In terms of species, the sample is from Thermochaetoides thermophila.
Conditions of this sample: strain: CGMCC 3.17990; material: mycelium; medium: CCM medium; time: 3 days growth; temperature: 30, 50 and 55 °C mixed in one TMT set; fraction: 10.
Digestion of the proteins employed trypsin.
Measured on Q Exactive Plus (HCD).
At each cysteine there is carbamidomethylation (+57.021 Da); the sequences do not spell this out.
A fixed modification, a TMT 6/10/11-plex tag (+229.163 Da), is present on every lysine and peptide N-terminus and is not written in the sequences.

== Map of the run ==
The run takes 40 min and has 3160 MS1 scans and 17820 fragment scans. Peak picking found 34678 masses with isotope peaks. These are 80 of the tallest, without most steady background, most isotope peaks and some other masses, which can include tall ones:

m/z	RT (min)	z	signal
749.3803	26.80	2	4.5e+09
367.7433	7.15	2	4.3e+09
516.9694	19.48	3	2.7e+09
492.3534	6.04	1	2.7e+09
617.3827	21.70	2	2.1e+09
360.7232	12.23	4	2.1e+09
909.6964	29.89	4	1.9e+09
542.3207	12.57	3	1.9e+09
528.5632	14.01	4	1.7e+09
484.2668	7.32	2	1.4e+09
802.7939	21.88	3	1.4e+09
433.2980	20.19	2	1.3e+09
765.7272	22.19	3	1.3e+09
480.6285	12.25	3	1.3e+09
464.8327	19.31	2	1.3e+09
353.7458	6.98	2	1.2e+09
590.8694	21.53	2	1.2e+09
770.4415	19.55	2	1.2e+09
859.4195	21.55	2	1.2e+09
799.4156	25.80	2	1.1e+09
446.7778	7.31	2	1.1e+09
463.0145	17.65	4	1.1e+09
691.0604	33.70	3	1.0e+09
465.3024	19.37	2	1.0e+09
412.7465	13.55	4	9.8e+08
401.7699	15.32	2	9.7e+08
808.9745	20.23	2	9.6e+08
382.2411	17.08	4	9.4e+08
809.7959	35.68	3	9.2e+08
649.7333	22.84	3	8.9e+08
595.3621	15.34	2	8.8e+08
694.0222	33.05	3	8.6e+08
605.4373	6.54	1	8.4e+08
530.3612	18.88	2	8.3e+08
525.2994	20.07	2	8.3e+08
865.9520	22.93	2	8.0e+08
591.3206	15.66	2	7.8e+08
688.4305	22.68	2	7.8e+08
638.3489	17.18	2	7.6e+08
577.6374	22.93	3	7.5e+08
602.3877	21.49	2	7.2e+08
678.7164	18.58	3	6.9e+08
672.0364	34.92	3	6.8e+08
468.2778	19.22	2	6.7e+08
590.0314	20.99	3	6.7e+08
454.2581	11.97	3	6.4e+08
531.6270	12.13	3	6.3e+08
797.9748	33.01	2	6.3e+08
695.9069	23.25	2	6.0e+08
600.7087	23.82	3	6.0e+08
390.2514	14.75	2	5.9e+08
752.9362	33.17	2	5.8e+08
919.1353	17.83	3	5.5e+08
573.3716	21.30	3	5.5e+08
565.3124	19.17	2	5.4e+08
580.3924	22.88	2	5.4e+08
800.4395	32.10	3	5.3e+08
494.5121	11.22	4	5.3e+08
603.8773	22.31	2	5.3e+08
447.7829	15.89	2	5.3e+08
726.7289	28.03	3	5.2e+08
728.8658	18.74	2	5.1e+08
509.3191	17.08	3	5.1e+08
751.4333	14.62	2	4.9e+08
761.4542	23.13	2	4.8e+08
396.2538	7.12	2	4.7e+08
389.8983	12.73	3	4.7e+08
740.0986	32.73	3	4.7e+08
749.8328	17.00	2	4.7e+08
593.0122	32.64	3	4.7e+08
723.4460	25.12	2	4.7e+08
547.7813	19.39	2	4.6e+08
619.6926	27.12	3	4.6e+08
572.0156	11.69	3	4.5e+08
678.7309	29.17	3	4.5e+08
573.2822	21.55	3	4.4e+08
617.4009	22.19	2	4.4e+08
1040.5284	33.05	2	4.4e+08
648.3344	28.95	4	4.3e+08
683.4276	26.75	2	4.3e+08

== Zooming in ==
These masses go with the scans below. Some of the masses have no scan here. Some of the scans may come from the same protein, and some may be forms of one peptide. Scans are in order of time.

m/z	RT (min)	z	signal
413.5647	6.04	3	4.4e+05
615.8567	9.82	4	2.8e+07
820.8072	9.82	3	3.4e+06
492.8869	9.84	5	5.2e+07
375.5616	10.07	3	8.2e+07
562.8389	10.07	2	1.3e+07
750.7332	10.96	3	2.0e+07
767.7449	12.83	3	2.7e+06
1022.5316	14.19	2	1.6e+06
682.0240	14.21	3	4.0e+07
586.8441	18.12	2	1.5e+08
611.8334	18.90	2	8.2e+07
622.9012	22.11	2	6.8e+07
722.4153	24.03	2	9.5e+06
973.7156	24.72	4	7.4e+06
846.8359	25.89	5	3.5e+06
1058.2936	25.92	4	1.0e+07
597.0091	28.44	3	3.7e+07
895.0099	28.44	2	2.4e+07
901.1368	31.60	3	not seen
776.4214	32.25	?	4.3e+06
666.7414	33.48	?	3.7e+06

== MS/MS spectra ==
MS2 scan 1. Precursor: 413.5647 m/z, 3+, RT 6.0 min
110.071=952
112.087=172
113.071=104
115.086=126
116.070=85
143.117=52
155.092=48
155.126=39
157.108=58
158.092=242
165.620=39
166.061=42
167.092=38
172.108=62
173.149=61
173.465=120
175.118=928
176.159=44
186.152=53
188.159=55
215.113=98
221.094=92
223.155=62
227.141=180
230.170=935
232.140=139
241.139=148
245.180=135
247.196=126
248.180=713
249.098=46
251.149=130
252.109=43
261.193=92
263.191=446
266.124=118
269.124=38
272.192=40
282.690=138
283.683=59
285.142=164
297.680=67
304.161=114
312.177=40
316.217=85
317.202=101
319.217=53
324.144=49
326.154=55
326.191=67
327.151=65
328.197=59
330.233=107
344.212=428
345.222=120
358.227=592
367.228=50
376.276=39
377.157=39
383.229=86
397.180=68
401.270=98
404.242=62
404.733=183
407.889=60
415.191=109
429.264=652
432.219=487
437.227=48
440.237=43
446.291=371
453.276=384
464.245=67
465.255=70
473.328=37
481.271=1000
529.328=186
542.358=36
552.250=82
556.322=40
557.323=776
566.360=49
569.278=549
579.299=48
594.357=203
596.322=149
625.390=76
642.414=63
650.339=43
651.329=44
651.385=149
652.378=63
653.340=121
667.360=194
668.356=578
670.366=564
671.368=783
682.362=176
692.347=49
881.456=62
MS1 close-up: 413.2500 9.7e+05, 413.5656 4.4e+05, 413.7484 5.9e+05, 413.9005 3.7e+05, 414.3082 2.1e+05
Sequences that fit:
#1 QAQIHQER	99%
Interpreted peaks:
* 110.07 = imm. H
* 112.09 = imm. R-NH3
* 157.11 = y1-H2O+
* 158.09 = y1-NH3+
* 175.12 = y1+
* 230.17 = intact tag
* 285.14 = y4++
* 304.16 = y2+
* 330.23 = a1+
* 358.23 = b1+
* 401.27 = a2+
* 407.89 = precursor-NH3+++
* 415.19 = y3-NH3+
* 429.26 = b2+
* 432.22 = y3+
* 529.33 = a3+
* 552.25 = y4-NH3+
* 557.32 = b3+
* 569.28 = y4+
* 682.36 = y5+
* 881.46 = y7+

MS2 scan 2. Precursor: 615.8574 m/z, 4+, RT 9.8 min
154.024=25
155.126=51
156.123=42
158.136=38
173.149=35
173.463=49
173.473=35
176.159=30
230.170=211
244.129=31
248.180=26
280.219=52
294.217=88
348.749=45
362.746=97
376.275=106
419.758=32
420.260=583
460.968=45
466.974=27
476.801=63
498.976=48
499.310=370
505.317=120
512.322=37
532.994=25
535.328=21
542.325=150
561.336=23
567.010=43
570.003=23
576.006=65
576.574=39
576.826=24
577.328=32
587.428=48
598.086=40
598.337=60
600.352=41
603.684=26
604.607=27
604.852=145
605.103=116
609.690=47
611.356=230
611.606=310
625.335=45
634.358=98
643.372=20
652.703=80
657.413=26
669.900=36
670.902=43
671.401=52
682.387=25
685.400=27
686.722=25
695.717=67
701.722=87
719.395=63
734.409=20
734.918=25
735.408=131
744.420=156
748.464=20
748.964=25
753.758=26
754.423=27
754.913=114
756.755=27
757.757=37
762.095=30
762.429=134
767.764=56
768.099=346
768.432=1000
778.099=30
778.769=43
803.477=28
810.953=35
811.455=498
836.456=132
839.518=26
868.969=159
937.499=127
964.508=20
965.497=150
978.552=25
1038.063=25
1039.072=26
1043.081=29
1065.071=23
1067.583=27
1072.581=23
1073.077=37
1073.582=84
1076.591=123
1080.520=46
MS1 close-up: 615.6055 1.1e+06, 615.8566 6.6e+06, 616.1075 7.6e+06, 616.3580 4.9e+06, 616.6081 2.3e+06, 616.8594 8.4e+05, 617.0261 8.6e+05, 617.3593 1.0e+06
Sequences that fit:
#1 KHDLAKDETTEEK	99%
Interpreted peaks:
* 230.17 = intact tag
* 294.22 = b1++
* 362.75 = b2++
* 376.28 = y1+
* 420.26 = b3++
* 460.97 = b6+++
* 476.80 = b4++
* 499.31 = b7+++
* 505.32 = y2+
* 512.32 = b5++
* 542.33 = b8+++
* 576.01 = b9+++
* 587.43 = b1+
* 609.69 = b10+++
* 611.36 = precursor-H2O++++
* 611.61 = precursor-NH3++++
* 625.34 = y12+++
* 634.36 = y3+
* 652.70 = b11+++
* 657.41 = internal-DLAK
* 695.72 = b12+++
* 719.40 = y8++
* 735.41 = y4+
* 748.46 = b7++
* 748.96 = b7++ iso1
* 754.91 = y9++
* 811.46 = y10++
* 836.46 = y5+
* 839.52 = b3+
* 868.97 = y11++
* 937.50 = y12++
* 965.50 = y6+
* 978.55 = b11++
* 1043.08 = b12++
* 1080.52 = y7+

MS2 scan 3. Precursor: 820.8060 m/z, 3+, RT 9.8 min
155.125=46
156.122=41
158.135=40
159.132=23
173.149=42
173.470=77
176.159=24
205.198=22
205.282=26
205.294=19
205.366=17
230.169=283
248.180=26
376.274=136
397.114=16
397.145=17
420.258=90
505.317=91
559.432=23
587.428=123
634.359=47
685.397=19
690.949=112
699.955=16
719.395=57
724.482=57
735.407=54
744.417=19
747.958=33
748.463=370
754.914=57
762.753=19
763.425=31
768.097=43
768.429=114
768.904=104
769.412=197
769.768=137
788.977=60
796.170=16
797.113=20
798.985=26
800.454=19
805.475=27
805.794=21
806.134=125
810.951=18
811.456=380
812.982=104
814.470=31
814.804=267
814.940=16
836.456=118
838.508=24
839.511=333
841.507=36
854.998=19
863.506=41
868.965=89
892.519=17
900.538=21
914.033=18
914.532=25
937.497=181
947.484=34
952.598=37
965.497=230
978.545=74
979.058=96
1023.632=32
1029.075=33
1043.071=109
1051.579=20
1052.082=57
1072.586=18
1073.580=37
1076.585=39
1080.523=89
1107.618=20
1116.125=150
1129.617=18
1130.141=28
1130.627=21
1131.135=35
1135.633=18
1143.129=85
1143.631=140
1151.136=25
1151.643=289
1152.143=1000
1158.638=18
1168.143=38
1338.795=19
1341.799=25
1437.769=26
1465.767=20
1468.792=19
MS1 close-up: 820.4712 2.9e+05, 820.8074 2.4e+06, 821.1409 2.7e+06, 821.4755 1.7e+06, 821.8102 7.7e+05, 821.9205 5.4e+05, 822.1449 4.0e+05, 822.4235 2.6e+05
Same neutral mass as scan 2, in a different charge state and at about the same time. The peaks in common include that scan's y5+, y6+, y7+, y8++, y9++, y10++, y11++ and y12++.
Sequences that fit:
#1 KHDLAKDETTEEK	99%
Interpreted peaks:
* 230.17 = intact tag
* 376.27 = y1+
* 420.26 = b3++
* 505.32 = y2+
* 559.43 = a1+
* 587.43 = b1+
* 634.36 = y3+
* 690.95 = b6++
* 719.40 = y8++
* 724.48 = b2+
* 735.41 = y4+
* 748.46 = b7++
* 754.91 = y9++
* 811.46 = y10++
* 812.98 = b8++
* 814.80 = precursor-H2O+++
* 836.46 = y5+
* 839.51 = b3+
* 855.00 = b9-NH3++
* 863.51 = b9++
* 868.97 = y11++
* 914.03 = b10++
* 914.53 = b10++ iso1
* 937.50 = y12++
* 947.48 = y6-H2O+
* 952.60 = b4+
* 965.50 = y6+
* 978.55 = b11++
* 1023.63 = b5+
* 1043.07 = b12++
* 1080.52 = y7+
* 1437.77 = y8+

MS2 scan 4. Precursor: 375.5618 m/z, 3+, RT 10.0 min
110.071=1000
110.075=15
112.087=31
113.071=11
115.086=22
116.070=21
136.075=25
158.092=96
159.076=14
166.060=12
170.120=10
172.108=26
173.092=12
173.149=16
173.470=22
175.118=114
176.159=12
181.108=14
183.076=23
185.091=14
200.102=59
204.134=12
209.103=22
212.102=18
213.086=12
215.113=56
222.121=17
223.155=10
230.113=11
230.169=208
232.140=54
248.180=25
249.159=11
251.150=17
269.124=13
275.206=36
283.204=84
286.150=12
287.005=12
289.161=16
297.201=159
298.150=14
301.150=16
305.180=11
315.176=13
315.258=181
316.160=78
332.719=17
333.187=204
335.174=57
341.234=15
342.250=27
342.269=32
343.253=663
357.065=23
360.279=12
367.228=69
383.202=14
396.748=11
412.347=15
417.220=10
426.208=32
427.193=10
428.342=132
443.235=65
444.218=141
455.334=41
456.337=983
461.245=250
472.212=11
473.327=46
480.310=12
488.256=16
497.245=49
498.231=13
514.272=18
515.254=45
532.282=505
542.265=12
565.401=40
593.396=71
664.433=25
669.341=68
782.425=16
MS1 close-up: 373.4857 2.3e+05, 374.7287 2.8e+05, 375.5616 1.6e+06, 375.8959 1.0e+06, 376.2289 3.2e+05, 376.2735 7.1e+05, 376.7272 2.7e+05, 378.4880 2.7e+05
Sequences that fit:
#1 LLHAQTGR	99%
Interpreted peaks:
* 110.07 = imm. H
* 112.09 = imm. R-NH3
* 158.09 = y1-NH3+
* 159.08 = internal-TG
* 172.11 = internal-AQ-CO
* 175.12 = y1+
* 181.11 = internal-HA-CO
* 200.10 = internal-AQ
* 209.10 = internal-HA
* 212.10 = internal-QT-H2O
* 215.11 = y2-NH3+
* 222.12 = y4-H2O++
* 223.16 = internal-LH-CO
* 230.11 = internal-QT
* 230.17 = intact tag
* 232.14 = y2+
* 251.15 = internal-LH
* 297.20 = b3++
* 301.15 = internal-AQT
* 315.18 = y3-H2O+
* 315.26 = a1+
* 316.16 = y3-NH3+
* 332.72 = b4++
* 333.19 = y3+
* 335.17 = y6++
* 343.25 = b1+
* 383.20 = y7-NH3++
* 396.75 = b5++
* 428.34 = a2+
* 443.24 = y4-H2O+
* 444.22 = y4-NH3+
* 456.34 = b2+
* 461.25 = y4+
* 514.27 = y5-H2O+
* 515.25 = y5-NH3+
* 532.28 = y5+
* 565.40 = a3+
* 593.40 = b3+
* 664.43 = b4+
* 669.34 = y6+
* 782.43 = y7+

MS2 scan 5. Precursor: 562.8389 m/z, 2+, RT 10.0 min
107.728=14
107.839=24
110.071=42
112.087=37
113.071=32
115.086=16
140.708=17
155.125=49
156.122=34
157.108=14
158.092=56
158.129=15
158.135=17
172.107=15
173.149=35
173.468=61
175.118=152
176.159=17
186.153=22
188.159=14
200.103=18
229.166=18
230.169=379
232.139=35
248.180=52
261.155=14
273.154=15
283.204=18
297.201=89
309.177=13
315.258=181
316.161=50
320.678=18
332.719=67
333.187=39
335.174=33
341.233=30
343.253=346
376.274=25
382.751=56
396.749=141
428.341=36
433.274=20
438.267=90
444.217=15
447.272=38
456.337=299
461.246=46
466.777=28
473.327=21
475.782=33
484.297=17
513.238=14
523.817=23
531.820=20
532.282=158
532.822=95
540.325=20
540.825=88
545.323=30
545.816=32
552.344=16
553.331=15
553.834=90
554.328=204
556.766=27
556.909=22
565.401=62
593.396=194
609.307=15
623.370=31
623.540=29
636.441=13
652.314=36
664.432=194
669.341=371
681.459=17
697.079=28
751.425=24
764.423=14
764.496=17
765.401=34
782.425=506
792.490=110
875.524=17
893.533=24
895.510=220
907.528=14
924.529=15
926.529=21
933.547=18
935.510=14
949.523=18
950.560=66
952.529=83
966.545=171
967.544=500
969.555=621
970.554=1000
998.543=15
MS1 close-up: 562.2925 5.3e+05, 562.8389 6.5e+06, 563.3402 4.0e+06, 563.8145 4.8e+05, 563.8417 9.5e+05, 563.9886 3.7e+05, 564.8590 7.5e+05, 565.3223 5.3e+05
Same neutral mass as scan 4, at another charge and at about the same time. Shared peaks include scan 4's y1+, y2+, y3+, y4+, y5+, y6+, y6++ and y7+.
Sequences that fit:
#1 LLHAQTGR	99%
Interpreted peaks:
* 110.07 = imm. H
* 112.09 = imm. R-NH3
* 157.11 = y1-H2O+
* 158.09 = y1-NH3+
* 172.11 = internal-AQ-CO
* 175.12 = y1+
* 200.10 = internal-AQ
* 230.17 = intact tag
* 232.14 = y2+
* 315.26 = a1+
* 316.16 = y3-NH3+
* 332.72 = b4++
* 333.19 = y3+
* 335.17 = y6++
* 343.25 = b1+
* 396.75 = b5++
* 428.34 = a2+
* 438.27 = b6-H2O++
* 444.22 = y4-NH3+
* 447.27 = b6++
* 456.34 = b2+
* 461.25 = y4+
* 466.78 = b7-H2O++
* 475.78 = b7++
* 532.28 = y5+
* 553.83 = precursor-H2O++
* 554.33 = precursor-NH3++
* 565.40 = a3+
* 593.40 = b3+
* 636.44 = a4+
* 652.31 = y6-NH3+
* 664.43 = b4+
* 669.34 = y6+
* 764.50 = a5+
* 765.40 = y7-NH3+
* 782.43 = y7+
* 792.49 = b5+
* 875.52 = b6-H2O+
* 893.53 = b6+
* 950.56 = b7+

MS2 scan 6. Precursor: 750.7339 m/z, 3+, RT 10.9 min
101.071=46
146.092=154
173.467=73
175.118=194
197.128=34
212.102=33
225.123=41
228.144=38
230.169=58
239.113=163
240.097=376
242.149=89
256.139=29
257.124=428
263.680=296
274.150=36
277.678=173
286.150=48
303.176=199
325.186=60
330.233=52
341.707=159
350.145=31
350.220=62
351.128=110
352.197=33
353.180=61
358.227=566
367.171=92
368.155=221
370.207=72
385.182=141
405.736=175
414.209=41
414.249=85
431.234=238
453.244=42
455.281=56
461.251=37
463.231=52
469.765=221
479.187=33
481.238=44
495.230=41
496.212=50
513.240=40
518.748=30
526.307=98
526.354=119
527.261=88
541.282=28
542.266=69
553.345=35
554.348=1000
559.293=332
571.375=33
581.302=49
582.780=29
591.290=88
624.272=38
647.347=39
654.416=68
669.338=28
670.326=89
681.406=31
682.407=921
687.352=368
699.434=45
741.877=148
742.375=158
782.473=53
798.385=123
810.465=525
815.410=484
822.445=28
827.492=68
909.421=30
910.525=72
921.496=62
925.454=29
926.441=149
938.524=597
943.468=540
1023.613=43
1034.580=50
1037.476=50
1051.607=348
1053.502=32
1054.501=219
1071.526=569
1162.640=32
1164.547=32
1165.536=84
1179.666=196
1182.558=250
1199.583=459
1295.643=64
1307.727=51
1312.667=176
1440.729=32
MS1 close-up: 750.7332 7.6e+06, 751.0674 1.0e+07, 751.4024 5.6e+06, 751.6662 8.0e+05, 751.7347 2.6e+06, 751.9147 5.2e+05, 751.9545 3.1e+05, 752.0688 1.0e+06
Sequences that fit:
#1 QPVQQQLQQQQQQQQR	99%
Interpreted peaks:
* 101.07 = imm. Q
* 175.12 = y1+
* 197.13 = internal-PV
* 230.17 = intact tag
* 242.15 = internal-QL
* 257.12 = internal-QQ
* 286.15 = y2-NH3+
* 303.18 = y2+
* 325.19 = internal-PVQ
* 330.23 = a1+
* 358.23 = b1+
* 370.21 = internal-QQL
* 385.18 = internal-QQQ
* 414.21 = y3-NH3+
* 431.23 = y3+
* 453.24 = internal-PVQQ
* 455.28 = b2+
* 513.24 = internal-QQQQ
* 526.35 = a3+
* 541.28 = y4-H2O+
* 542.27 = y4-NH3+
* 554.35 = b3+
* 559.29 = y4+
* 581.30 = internal-PVQQQ
* 654.42 = a4+
* 670.33 = y5-NH3+
* 682.41 = b4+
* 687.35 = y5+
* 782.47 = a5+
* 798.39 = y6-NH3+
* 810.47 = b5+
* 815.41 = y6+
* 910.53 = a6+
* 921.50 = b6-NH3+
* 926.44 = y7-NH3+
* 938.52 = b6+
* 943.47 = y7+
* 1023.61 = a7+
* 1034.58 = b7-NH3+
* 1051.61 = b7+
* 1054.50 = y8-NH3+
* 1071.53 = y8+
* 1162.64 = b8-NH3+
* 1179.67 = b8+
* 1182.56 = y9-NH3+
* 1199.58 = y9+
* 1295.64 = y10-NH3+
* 1307.73 = b9+
* 1312.67 = y10+
* 1440.73 = y11+

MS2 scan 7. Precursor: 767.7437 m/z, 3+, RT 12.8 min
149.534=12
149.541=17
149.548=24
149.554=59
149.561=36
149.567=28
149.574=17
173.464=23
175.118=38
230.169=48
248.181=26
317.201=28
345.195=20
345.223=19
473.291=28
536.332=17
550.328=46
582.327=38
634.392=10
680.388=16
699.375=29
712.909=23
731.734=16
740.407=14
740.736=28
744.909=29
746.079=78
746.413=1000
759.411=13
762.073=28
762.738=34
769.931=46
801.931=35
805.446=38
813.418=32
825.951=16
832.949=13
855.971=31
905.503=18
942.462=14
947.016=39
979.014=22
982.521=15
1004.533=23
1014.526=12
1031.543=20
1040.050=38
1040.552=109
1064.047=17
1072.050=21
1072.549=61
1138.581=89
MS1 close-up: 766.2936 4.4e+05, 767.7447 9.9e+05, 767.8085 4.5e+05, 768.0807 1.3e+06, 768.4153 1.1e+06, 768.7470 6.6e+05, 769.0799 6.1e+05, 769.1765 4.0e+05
Sequences that fit:
#1 DM[Oxidation]VTNKPVENPQEAVR	99%
Interpreted peaks:
* 175.12 = y1+
* 230.17 = intact tag
* 317.20 = a1+
* 345.20 = b1+
* 345.22 = y3+
* 582.33 = b6++
* 680.39 = b8++
* 699.38 = y6+
* 744.91 = b9++
* 746.41 = precursor-CH4SO+++
* 762.07 = precursor-NH3+++
* 801.93 = b10++
* 805.45 = y12++
* 813.42 = y7+
* 855.97 = y13++
* 905.50 = y14++
* 942.46 = y8+
* 979.01 = b13++
* 1014.53 = b14++
* 1138.58 = y10+

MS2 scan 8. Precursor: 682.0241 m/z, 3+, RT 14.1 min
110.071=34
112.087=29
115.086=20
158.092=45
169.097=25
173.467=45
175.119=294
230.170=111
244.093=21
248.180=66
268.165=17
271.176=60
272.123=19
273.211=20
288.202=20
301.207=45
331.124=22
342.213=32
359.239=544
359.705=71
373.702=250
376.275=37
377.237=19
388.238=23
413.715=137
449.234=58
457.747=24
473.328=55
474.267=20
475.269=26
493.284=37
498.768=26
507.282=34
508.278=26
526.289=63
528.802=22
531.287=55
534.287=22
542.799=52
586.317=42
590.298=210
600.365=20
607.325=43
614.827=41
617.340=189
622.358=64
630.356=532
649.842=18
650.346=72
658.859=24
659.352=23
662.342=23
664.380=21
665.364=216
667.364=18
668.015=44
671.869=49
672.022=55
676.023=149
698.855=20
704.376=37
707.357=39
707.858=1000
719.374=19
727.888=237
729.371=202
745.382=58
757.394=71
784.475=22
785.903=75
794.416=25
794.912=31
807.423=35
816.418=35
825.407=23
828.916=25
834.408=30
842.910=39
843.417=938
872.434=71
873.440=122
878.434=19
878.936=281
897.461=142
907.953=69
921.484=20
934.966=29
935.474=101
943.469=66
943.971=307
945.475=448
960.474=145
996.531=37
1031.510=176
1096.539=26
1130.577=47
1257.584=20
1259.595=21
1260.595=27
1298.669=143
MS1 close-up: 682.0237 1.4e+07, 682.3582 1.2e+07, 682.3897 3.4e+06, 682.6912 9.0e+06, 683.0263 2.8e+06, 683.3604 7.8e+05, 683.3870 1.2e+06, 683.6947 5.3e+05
Sequences that fit:
#1 ASSDRPAVASGADVGDALR	99%
Interpreted peaks:
* 112.09 = imm. R-NH3
* 158.09 = y1-NH3+
* 169.10 = internal-PA
* 175.12 = y1+
* 230.17 = intact tag
* 244.09 = internal-GAD
* 268.17 = internal-PAV
* 271.18 = y2-NH3+
* 272.12 = internal-DVG
* 273.21 = a1+
* 288.20 = y2+
* 301.21 = b1+
* 331.12 = internal-SGAD
* 342.21 = y3-NH3+
* 359.24 = y3+
* 373.70 = b5++
* 388.24 = b2+
* 413.72 = b6-NH3++
* 449.23 = b7-NH3++
* 457.75 = b7++
* 474.27 = y4+
* 475.27 = b3+
* 498.77 = b8-NH3++
* 507.28 = b8++
* 531.29 = y5+
* 534.29 = b9-NH3++
* 542.80 = b9++
* 586.32 = b10++
* 590.30 = b4+
* 614.83 = b11++
* 630.36 = y6+
* 649.84 = y14++
* 650.35 = b12++
* 676.02 = precursor-H2O+++
* 698.86 = b13-H2O++
* 707.86 = b13++
* 719.37 = y15-NH3++
* 727.89 = y15++
* 729.37 = b5-NH3+
* 745.38 = y7+
* 757.39 = b14++
* 785.90 = b15++
* 816.42 = y8+
* 828.92 = y17++
* 834.41 = b16-H2O++
* 843.42 = b16++
* 872.43 = y18++
* 873.44 = y9+
* 878.94 = b17++
* 897.46 = b7-NH3+
* 935.47 = b18++
* 960.47 = y10+
* 996.53 = b8-NH3+
* 1031.51 = y11+
* 1130.58 = y12+
* 1298.67 = y14+

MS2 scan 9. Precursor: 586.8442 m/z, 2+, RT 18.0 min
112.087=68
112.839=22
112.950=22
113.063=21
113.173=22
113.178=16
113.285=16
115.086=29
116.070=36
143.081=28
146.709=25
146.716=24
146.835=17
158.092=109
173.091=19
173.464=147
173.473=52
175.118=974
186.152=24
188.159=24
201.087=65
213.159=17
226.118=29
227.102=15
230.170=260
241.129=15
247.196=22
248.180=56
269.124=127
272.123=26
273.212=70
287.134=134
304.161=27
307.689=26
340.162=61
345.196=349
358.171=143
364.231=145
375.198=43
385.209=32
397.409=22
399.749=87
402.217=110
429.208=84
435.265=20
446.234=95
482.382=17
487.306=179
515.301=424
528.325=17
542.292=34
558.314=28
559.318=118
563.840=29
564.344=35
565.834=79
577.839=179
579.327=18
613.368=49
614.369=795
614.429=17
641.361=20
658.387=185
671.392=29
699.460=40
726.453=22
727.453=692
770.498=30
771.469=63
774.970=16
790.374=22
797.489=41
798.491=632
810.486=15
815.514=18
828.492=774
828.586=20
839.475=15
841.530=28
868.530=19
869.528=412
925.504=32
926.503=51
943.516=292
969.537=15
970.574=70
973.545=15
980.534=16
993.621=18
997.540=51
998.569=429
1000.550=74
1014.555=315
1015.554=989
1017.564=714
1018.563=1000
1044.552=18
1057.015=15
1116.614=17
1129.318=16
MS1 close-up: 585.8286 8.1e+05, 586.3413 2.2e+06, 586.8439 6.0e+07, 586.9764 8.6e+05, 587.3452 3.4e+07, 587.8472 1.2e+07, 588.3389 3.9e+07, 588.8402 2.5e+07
Sequences that fit:
#1 DGIVLAAER	99%
Interpreted peaks:
* 112.09 = imm. R-NH3
* 115.09 = internal-AA-CO
* 143.08 = internal-AA
* 158.09 = y1-NH3+
* 173.09 = internal-AE-CO
* 175.12 = y1+
* 201.09 = internal-AE
* 213.16 = internal-IV
* 230.17 = intact tag
* 272.12 = internal-AAE
* 287.13 = y2-NH3+
* 304.16 = y2+
* 345.20 = b1+
* 358.17 = y3-NH3+
* 375.20 = y3+
* 385.21 = internal-LAAE
* 402.22 = b2+
* 429.21 = y4-NH3+
* 446.23 = y4+
* 487.31 = a3+
* 515.30 = b3+
* 542.29 = y5-NH3+
* 559.32 = y5+
* 577.84 = precursor-H2O++
* 614.37 = b4+
* 641.36 = y6-NH3+
* 658.39 = y6+
* 699.46 = a5+
* 727.45 = b5+
* 770.50 = a6+
* 771.47 = y7+
* 798.49 = b6+
* 810.49 = y8-H2O+
* 828.49 = y8+
* 841.53 = a7+
* 869.53 = b7+
* 970.57 = a8+
* 998.57 = b8+

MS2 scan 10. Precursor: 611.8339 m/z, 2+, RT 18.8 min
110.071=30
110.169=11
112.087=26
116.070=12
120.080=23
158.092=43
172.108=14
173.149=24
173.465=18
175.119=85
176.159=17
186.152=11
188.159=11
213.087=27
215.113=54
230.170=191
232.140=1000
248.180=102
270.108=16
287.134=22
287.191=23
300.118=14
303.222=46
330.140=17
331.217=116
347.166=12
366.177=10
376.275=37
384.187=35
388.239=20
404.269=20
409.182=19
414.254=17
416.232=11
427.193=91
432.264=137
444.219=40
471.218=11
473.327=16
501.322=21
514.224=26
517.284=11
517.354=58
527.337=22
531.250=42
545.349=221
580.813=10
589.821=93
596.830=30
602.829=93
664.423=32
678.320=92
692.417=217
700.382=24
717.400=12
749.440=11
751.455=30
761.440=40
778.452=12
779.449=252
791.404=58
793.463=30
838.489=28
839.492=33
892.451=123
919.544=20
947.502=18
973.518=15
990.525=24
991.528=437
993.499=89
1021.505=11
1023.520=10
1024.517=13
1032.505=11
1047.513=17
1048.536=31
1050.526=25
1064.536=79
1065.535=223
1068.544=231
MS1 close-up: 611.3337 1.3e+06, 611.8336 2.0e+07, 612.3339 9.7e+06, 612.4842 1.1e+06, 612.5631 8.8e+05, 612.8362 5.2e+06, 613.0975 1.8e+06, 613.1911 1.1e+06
Sequences that fit:
#1 TTIFSPDGR	99%
Interpreted peaks:
* 112.09 = imm. R-NH3
* 120.08 = imm. F
* 158.09 = y1-NH3+
* 175.12 = y1+
* 213.09 = internal-PD
* 215.11 = y2-NH3+
* 230.17 = intact tag
* 232.14 = y2+
* 270.11 = internal-PDG
* 300.12 = internal-SPD
* 303.22 = a1+
* 330.14 = y3-NH3+
* 331.22 = b1+
* 347.17 = y3+
* 404.27 = a2+
* 414.25 = b2-H2O+
* 427.19 = y4-NH3+
* 432.26 = b2+
* 444.22 = y4+
* 514.22 = y5-NH3+
* 517.35 = a3+
* 527.34 = b3-H2O+
* 531.25 = y5+
* 545.35 = b3+
* 602.83 = precursor-H2O++
* 664.42 = a4+
* 678.32 = y6+
* 692.42 = b4+
* 751.46 = a5+
* 761.44 = b5-H2O+
* 779.45 = b5+
* 791.40 = y7+
* 892.45 = y8+
* 973.52 = b7-H2O+
* 991.53 = b7+

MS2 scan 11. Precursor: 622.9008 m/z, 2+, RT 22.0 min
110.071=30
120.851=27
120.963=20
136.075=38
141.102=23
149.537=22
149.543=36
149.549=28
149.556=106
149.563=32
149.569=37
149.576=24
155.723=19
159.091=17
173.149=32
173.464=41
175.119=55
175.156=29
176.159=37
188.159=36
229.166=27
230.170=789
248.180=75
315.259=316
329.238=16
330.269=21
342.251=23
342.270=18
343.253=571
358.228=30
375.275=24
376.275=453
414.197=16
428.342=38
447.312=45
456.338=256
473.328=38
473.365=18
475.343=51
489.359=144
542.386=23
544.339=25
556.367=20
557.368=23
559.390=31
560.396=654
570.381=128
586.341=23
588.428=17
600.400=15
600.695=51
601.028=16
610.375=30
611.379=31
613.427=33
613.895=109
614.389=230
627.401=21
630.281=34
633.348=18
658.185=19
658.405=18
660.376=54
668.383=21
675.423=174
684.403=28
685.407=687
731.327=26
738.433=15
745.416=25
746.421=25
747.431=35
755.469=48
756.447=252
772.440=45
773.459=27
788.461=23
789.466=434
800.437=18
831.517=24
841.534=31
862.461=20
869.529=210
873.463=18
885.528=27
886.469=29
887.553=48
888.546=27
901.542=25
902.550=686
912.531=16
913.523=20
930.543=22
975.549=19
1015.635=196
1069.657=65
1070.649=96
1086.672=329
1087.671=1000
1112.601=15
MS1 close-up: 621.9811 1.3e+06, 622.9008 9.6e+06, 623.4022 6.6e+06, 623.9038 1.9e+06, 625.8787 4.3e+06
Sequences that fit:
#1 IINDALK	99%
Interpreted peaks:
* 230.17 = intact tag
* 315.26 = a1+
* 343.25 = b1+
* 376.28 = y1+
* 414.20 = internal-INDA
* 428.34 = a2+
* 456.34 = b2+
* 489.36 = y2+
* 542.39 = a3+
* 560.40 = y3+
* 570.38 = b3+
* 613.90 = precursor-H2O++
* 614.39 = precursor-NH3++
* 668.38 = b4-NH3+
* 675.42 = y4+
* 685.41 = b4+
* 738.43 = b5-H2O+
* 756.45 = b5+
* 772.44 = y5-NH3+
* 789.47 = y5+
* 841.53 = a6+
* 869.53 = b6+
* 885.53 = y6-NH3+
* 902.55 = y6+
Likely also present: LSTEICSITPNEDR (3+, m/z 621.98): y1+ 175.12, y5+ 630.28, b4+ 660.38, y6+ 731.33, b5+ 773.46

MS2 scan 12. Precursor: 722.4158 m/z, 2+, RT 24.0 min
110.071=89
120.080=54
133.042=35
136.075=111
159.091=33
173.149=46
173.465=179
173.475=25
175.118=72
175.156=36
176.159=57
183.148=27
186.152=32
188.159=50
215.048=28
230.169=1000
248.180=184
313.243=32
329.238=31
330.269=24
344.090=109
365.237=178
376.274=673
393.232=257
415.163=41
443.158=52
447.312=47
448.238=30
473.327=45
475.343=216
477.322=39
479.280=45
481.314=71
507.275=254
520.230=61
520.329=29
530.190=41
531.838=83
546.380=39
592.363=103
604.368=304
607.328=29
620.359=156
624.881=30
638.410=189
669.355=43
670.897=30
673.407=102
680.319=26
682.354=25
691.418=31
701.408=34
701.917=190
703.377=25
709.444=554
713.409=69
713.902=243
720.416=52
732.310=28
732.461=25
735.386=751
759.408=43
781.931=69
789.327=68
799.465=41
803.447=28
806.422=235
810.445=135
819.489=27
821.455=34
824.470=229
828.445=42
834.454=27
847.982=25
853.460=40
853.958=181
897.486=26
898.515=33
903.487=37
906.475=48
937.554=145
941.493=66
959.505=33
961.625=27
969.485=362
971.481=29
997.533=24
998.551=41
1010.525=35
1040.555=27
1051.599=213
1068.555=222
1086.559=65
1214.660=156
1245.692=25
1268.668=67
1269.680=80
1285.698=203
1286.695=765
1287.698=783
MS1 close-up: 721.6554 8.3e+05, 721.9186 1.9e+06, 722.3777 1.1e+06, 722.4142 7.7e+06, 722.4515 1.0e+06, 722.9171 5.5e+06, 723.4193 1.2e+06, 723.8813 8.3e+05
Sequences that fit:
#1 YNLDAYVK	99%
Interpreted peaks:
* 136.08 = imm. Y
* 230.17 = intact tag
* 365.24 = a1+
* 376.27 = y1+
* 393.23 = b1+
* 475.34 = y2+
* 479.28 = a2+
* 507.28 = b2+
* 592.36 = a3+
* 620.36 = b3+
* 638.41 = y3+
* 709.44 = y4+
* 713.41 = precursor-H2O++
* 713.90 = precursor-NH3++
* 735.39 = b4+
* 806.42 = b5+
* 824.47 = y5+
* 937.55 = y6+
* 941.49 = a6+
* 969.49 = b6+
* 1040.56 = a7+
* 1051.60 = y7+
* 1068.56 = b7+

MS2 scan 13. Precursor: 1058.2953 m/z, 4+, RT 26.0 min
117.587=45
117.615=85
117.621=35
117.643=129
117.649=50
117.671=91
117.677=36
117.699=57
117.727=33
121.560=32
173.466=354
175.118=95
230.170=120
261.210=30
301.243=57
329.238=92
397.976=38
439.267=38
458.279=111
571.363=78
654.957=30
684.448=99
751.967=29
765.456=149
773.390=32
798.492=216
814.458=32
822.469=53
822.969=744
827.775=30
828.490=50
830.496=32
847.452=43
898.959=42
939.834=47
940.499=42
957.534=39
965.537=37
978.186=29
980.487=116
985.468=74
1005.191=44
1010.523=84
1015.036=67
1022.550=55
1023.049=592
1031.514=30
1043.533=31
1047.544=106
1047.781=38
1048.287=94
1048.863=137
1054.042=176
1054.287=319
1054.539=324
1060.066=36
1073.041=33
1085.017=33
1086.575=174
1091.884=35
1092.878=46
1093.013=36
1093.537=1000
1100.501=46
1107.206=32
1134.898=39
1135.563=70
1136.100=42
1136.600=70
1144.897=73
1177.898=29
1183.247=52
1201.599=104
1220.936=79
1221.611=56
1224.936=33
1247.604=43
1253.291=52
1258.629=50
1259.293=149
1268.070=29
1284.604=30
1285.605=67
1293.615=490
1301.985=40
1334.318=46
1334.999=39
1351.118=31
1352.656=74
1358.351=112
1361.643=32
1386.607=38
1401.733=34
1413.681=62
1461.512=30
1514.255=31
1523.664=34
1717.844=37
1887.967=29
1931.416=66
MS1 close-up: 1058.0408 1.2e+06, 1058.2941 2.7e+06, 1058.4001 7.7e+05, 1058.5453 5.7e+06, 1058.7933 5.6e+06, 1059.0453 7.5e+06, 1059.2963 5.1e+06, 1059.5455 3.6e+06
Sequences that fit:
#1 VELLNPNYKDPSTDPEYLNRPDDEEITASPLAR	99%
Interpreted peaks:
* 175.12 = y1+
* 230.17 = intact tag
* 301.24 = a1+
* 329.24 = b1+
* 439.27 = y4-NH3+
* 458.28 = b2+
* 571.36 = b3+
* 684.45 = b4+
* 765.46 = b9++
* 773.39 = internal-PEYLNR
* 798.49 = b5+
* 814.46 = b10-NH3++
* 822.97 = b10++
* 828.49 = y8+
* 847.45 = internal-PNYKD
* 898.96 = y16++
* 939.83 = b20+++
* 940.50 = y9-NH3+
* 957.53 = y9+
* 965.54 = b13++
* 980.49 = y17++
* 1010.52 = b22+++
* 1023.05 = b14++
* 1048.86 = b23+++
* 1054.04 = precursor-NH3++++
* 1054.29 = precursor-NH3++++ iso1
* 1054.54 = precursor-NH3++++ iso2
* 1085.02 = y19-NH3++
* 1086.58 = y10+
* 1091.88 = b24+++
* 1093.54 = y19++
* 1134.90 = b25+++
* 1136.10 = b16++
* 1136.60 = b16++ iso1
* 1144.90 = y28+++
* 1201.60 = y11+
* 1284.60 = y23-H2O++
* 1293.62 = y23++
* 1351.12 = y24++
* 1413.68 = y13+

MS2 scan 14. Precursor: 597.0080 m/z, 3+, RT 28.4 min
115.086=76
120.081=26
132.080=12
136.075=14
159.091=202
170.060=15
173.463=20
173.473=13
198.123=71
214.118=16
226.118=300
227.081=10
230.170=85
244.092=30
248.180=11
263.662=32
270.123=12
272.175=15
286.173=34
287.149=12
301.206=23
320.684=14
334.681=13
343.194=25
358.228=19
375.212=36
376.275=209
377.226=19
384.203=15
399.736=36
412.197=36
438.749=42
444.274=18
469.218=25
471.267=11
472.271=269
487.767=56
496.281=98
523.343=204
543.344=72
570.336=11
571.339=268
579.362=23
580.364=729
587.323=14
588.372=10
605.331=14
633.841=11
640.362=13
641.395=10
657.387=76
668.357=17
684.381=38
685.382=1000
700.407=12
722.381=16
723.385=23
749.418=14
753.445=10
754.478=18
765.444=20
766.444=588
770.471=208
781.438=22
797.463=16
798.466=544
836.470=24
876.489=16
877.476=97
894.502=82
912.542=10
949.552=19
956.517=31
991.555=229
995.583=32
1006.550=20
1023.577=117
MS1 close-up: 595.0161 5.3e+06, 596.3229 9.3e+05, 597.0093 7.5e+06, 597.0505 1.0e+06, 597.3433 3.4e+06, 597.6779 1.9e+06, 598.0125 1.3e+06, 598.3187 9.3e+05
Sequences that fit:
#1 AGNVNLPQWGFK	99%
Interpreted peaks:
* 120.08 = imm. F
* 159.09 = imm. W
* 198.12 = internal-PQ-CO
* 214.12 = internal-NV
* 226.12 = internal-PQ
* 230.17 = intact tag
* 301.21 = b1+
* 358.23 = b2+
* 375.21 = y4-NH3++
* 376.28 = y1+
* 412.20 = internal-PQW
* 444.27 = a3+
* 469.22 = internal-PQWG
* 472.27 = b3+
* 487.77 = y6-NH3++
* 496.28 = y6++
* 523.34 = y2+
* 543.34 = a4+
* 571.34 = b4+
* 580.36 = y3+
* 657.39 = a5+
* 668.36 = b5-NH3+
* 685.38 = b5+
* 749.42 = y4-NH3+
* 766.44 = y4+
* 770.47 = a6+
* 781.44 = b6-NH3+
* 798.47 = b6+
* 877.48 = y5-NH3+
* 894.50 = y5+
* 991.56 = y6+
* 995.58 = a8+
* 1006.55 = b8-NH3+
* 1023.58 = b8+

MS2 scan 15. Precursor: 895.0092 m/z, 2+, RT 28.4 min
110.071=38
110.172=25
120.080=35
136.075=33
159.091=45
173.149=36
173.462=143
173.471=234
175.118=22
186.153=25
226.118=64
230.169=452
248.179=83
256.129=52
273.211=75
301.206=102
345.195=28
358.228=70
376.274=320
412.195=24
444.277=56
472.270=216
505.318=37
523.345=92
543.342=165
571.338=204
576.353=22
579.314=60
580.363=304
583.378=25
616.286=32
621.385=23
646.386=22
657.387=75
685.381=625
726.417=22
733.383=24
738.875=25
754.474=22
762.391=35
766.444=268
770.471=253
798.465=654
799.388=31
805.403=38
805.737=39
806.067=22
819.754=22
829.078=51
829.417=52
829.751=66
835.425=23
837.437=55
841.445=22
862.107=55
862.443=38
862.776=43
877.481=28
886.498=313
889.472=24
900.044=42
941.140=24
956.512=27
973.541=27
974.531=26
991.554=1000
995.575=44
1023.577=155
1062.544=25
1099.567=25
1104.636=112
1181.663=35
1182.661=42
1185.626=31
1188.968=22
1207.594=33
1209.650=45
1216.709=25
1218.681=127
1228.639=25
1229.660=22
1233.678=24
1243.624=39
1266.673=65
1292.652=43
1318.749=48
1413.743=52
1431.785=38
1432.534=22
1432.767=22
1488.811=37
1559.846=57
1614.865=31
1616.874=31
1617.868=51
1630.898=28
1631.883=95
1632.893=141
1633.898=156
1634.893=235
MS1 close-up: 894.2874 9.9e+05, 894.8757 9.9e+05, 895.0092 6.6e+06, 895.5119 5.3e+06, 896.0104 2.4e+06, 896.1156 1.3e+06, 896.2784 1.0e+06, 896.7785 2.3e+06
Same neutral mass as scan 14, in a different charge state and at about the same time. Shared peaks include scan 14's b5+, b6+, b8+, y1+, y2+, y3+, y4+ and y6+.
Sequences that fit:
#1 AGNVNLPQWGFK	99%
Interpreted peaks:
* 120.08 = imm. F
* 159.09 = imm. W
* 226.12 = internal-PQ
* 230.17 = intact tag
* 273.21 = a1+
* 301.21 = b1+
* 358.23 = b2+
* 376.27 = y1+
* 412.20 = internal-PQW
* 444.28 = a3+
* 472.27 = b3+
* 523.35 = y2+
* 543.34 = a4+
* 571.34 = b4+
* 580.36 = y3+
* 616.29 = internal-PQWGF
* 657.39 = a5+
* 685.38 = b5+
* 766.44 = y4+
* 770.47 = a6+
* 798.47 = b6+
* 877.48 = y5-NH3+
* 886.50 = precursor-NH3++
* 974.53 = y6-NH3+
* 991.55 = y6+
* 995.58 = a8+
* 1023.58 = b8+
* 1104.64 = y7+
* 1181.66 = a9+
* 1182.66 = a9+ iso1
* 1209.65 = b9+
* 1218.68 = y8+
* 1266.67 = b10+
* 1413.74 = b11+
* 1431.79 = y10+
* 1488.81 = y11+

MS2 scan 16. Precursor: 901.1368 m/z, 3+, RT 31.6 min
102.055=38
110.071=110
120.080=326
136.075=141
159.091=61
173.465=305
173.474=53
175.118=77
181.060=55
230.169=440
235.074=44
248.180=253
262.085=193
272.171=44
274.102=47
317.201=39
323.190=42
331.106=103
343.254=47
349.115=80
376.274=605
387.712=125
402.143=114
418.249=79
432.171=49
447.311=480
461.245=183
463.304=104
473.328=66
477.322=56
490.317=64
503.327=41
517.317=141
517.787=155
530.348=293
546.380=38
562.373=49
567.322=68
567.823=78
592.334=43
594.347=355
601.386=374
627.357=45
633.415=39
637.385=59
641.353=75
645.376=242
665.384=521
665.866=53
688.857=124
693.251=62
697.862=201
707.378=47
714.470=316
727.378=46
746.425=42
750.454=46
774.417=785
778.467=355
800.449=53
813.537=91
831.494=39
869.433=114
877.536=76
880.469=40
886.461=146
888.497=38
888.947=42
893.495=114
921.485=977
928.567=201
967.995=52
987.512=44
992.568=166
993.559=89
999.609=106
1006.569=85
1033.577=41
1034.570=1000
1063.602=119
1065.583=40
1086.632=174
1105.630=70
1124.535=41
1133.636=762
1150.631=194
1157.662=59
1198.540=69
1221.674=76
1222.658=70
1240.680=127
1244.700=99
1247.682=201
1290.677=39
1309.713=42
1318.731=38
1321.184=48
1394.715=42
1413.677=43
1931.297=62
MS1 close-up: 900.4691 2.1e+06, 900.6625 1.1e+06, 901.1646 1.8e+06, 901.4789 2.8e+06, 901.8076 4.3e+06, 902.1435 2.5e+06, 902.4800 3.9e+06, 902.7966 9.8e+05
Sequences that fit: not identified

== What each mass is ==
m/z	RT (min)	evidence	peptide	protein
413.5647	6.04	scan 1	QAQIHQER	Hsp90 chaperone protein kinase-targeting subunit (G0S6B8)
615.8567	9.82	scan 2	KHDLAKDETTEEK	Proteasome subunit alpha type (G0SEK9)
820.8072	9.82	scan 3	KHDLAKDETTEEK	Proteasome subunit alpha type (G0SEK9)
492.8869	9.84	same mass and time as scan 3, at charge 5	KHDLAKDETTEEK	Proteasome subunit alpha type (G0SEK9)
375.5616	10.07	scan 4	LLHAQTGR	Dolichyl-phosphate-mannose--protein mannosyltransferase (G0S039)
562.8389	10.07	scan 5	LLHAQTGR	Dolichyl-phosphate-mannose--protein mannosyltransferase (G0S039)
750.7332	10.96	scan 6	QPVQQQLQQQQQQQQR	Putative phosphoinositide binding protein (G0S7L6)
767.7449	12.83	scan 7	DM[Oxidation]VTNKPVENPQEAVR	Putative phosphoinositide binding protein (G0S7L6)
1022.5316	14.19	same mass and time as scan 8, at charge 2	ASSDRPAVASGADVGDALR	Dolichyl-phosphate-mannose--protein mannosyltransferase (G0S039)
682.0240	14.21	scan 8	ASSDRPAVASGADVGDALR	Dolichyl-phosphate-mannose--protein mannosyltransferase (G0S039)
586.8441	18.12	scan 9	DGIVLAAER	Proteasome subunit alpha type (G0SEK9)
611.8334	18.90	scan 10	TTIFSPDGR	Proteasome subunit alpha type (G0SEK9)
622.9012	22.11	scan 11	IINDALK	Hsp90 chaperone protein kinase-targeting subunit (G0S6B8)
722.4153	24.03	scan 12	YNLDAYVK	Putative phosphoinositide binding protein (G0S7L6)
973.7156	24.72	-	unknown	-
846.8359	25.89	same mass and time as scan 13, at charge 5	VELLNPNYKDPSTDPEYLNRPDDEEITASPLAR	Hsp90 chaperone protein kinase-targeting subunit (G0S6B8)
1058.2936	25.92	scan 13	VELLNPNYKDPSTDPEYLNRPDDEEITASPLAR	Hsp90 chaperone protein kinase-targeting subunit (G0S6B8)
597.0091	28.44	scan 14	AGNVNLPQWGFK	Dolichyl-phosphate-mannose--protein mannosyltransferase (G0S039)
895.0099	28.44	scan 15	AGNVNLPQWGFK	Dolichyl-phosphate-mannose--protein mannosyltransferase (G0S039)
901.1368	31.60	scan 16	unknown	-
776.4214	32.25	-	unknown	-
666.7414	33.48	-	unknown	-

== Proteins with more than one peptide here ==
- Scans 1, 11 and 13: 3 peptides of Hsp90 chaperone protein kinase-targeting subunit (CTHT_0026190, G0S6B8, Chaetomium thermophilum). These scans cover residues 35-42, 57-63 and 222-254 of its 503 residues.
- Scans 2, 3, 9 and 10: 3 peptides of Proteasome subunit alpha type (CTHT_0064110, G0SEK9, Chaetomium thermophilum). These scans cover residues 9-17, 41-49 and 239-251 of its 251 residues.
- Scans 4, 5, 8, 14 and 15: 3 peptides of Dolichyl-phosphate-mannose--protein mannosyltransferase (CTHT_0008630, G0S039, Chaetomium thermophilum). These scans cover residues 2-20, 411-418 and 487-498 of its 740 residues.
- Scans 6, 7 and 12: 3 peptides of Putative phosphoinositide binding protein (CTHT_0036770, G0S7L6, Chaetomium thermophilum). These scans cover residues 201-216, 250-265 and 393-400 of its 587 residues.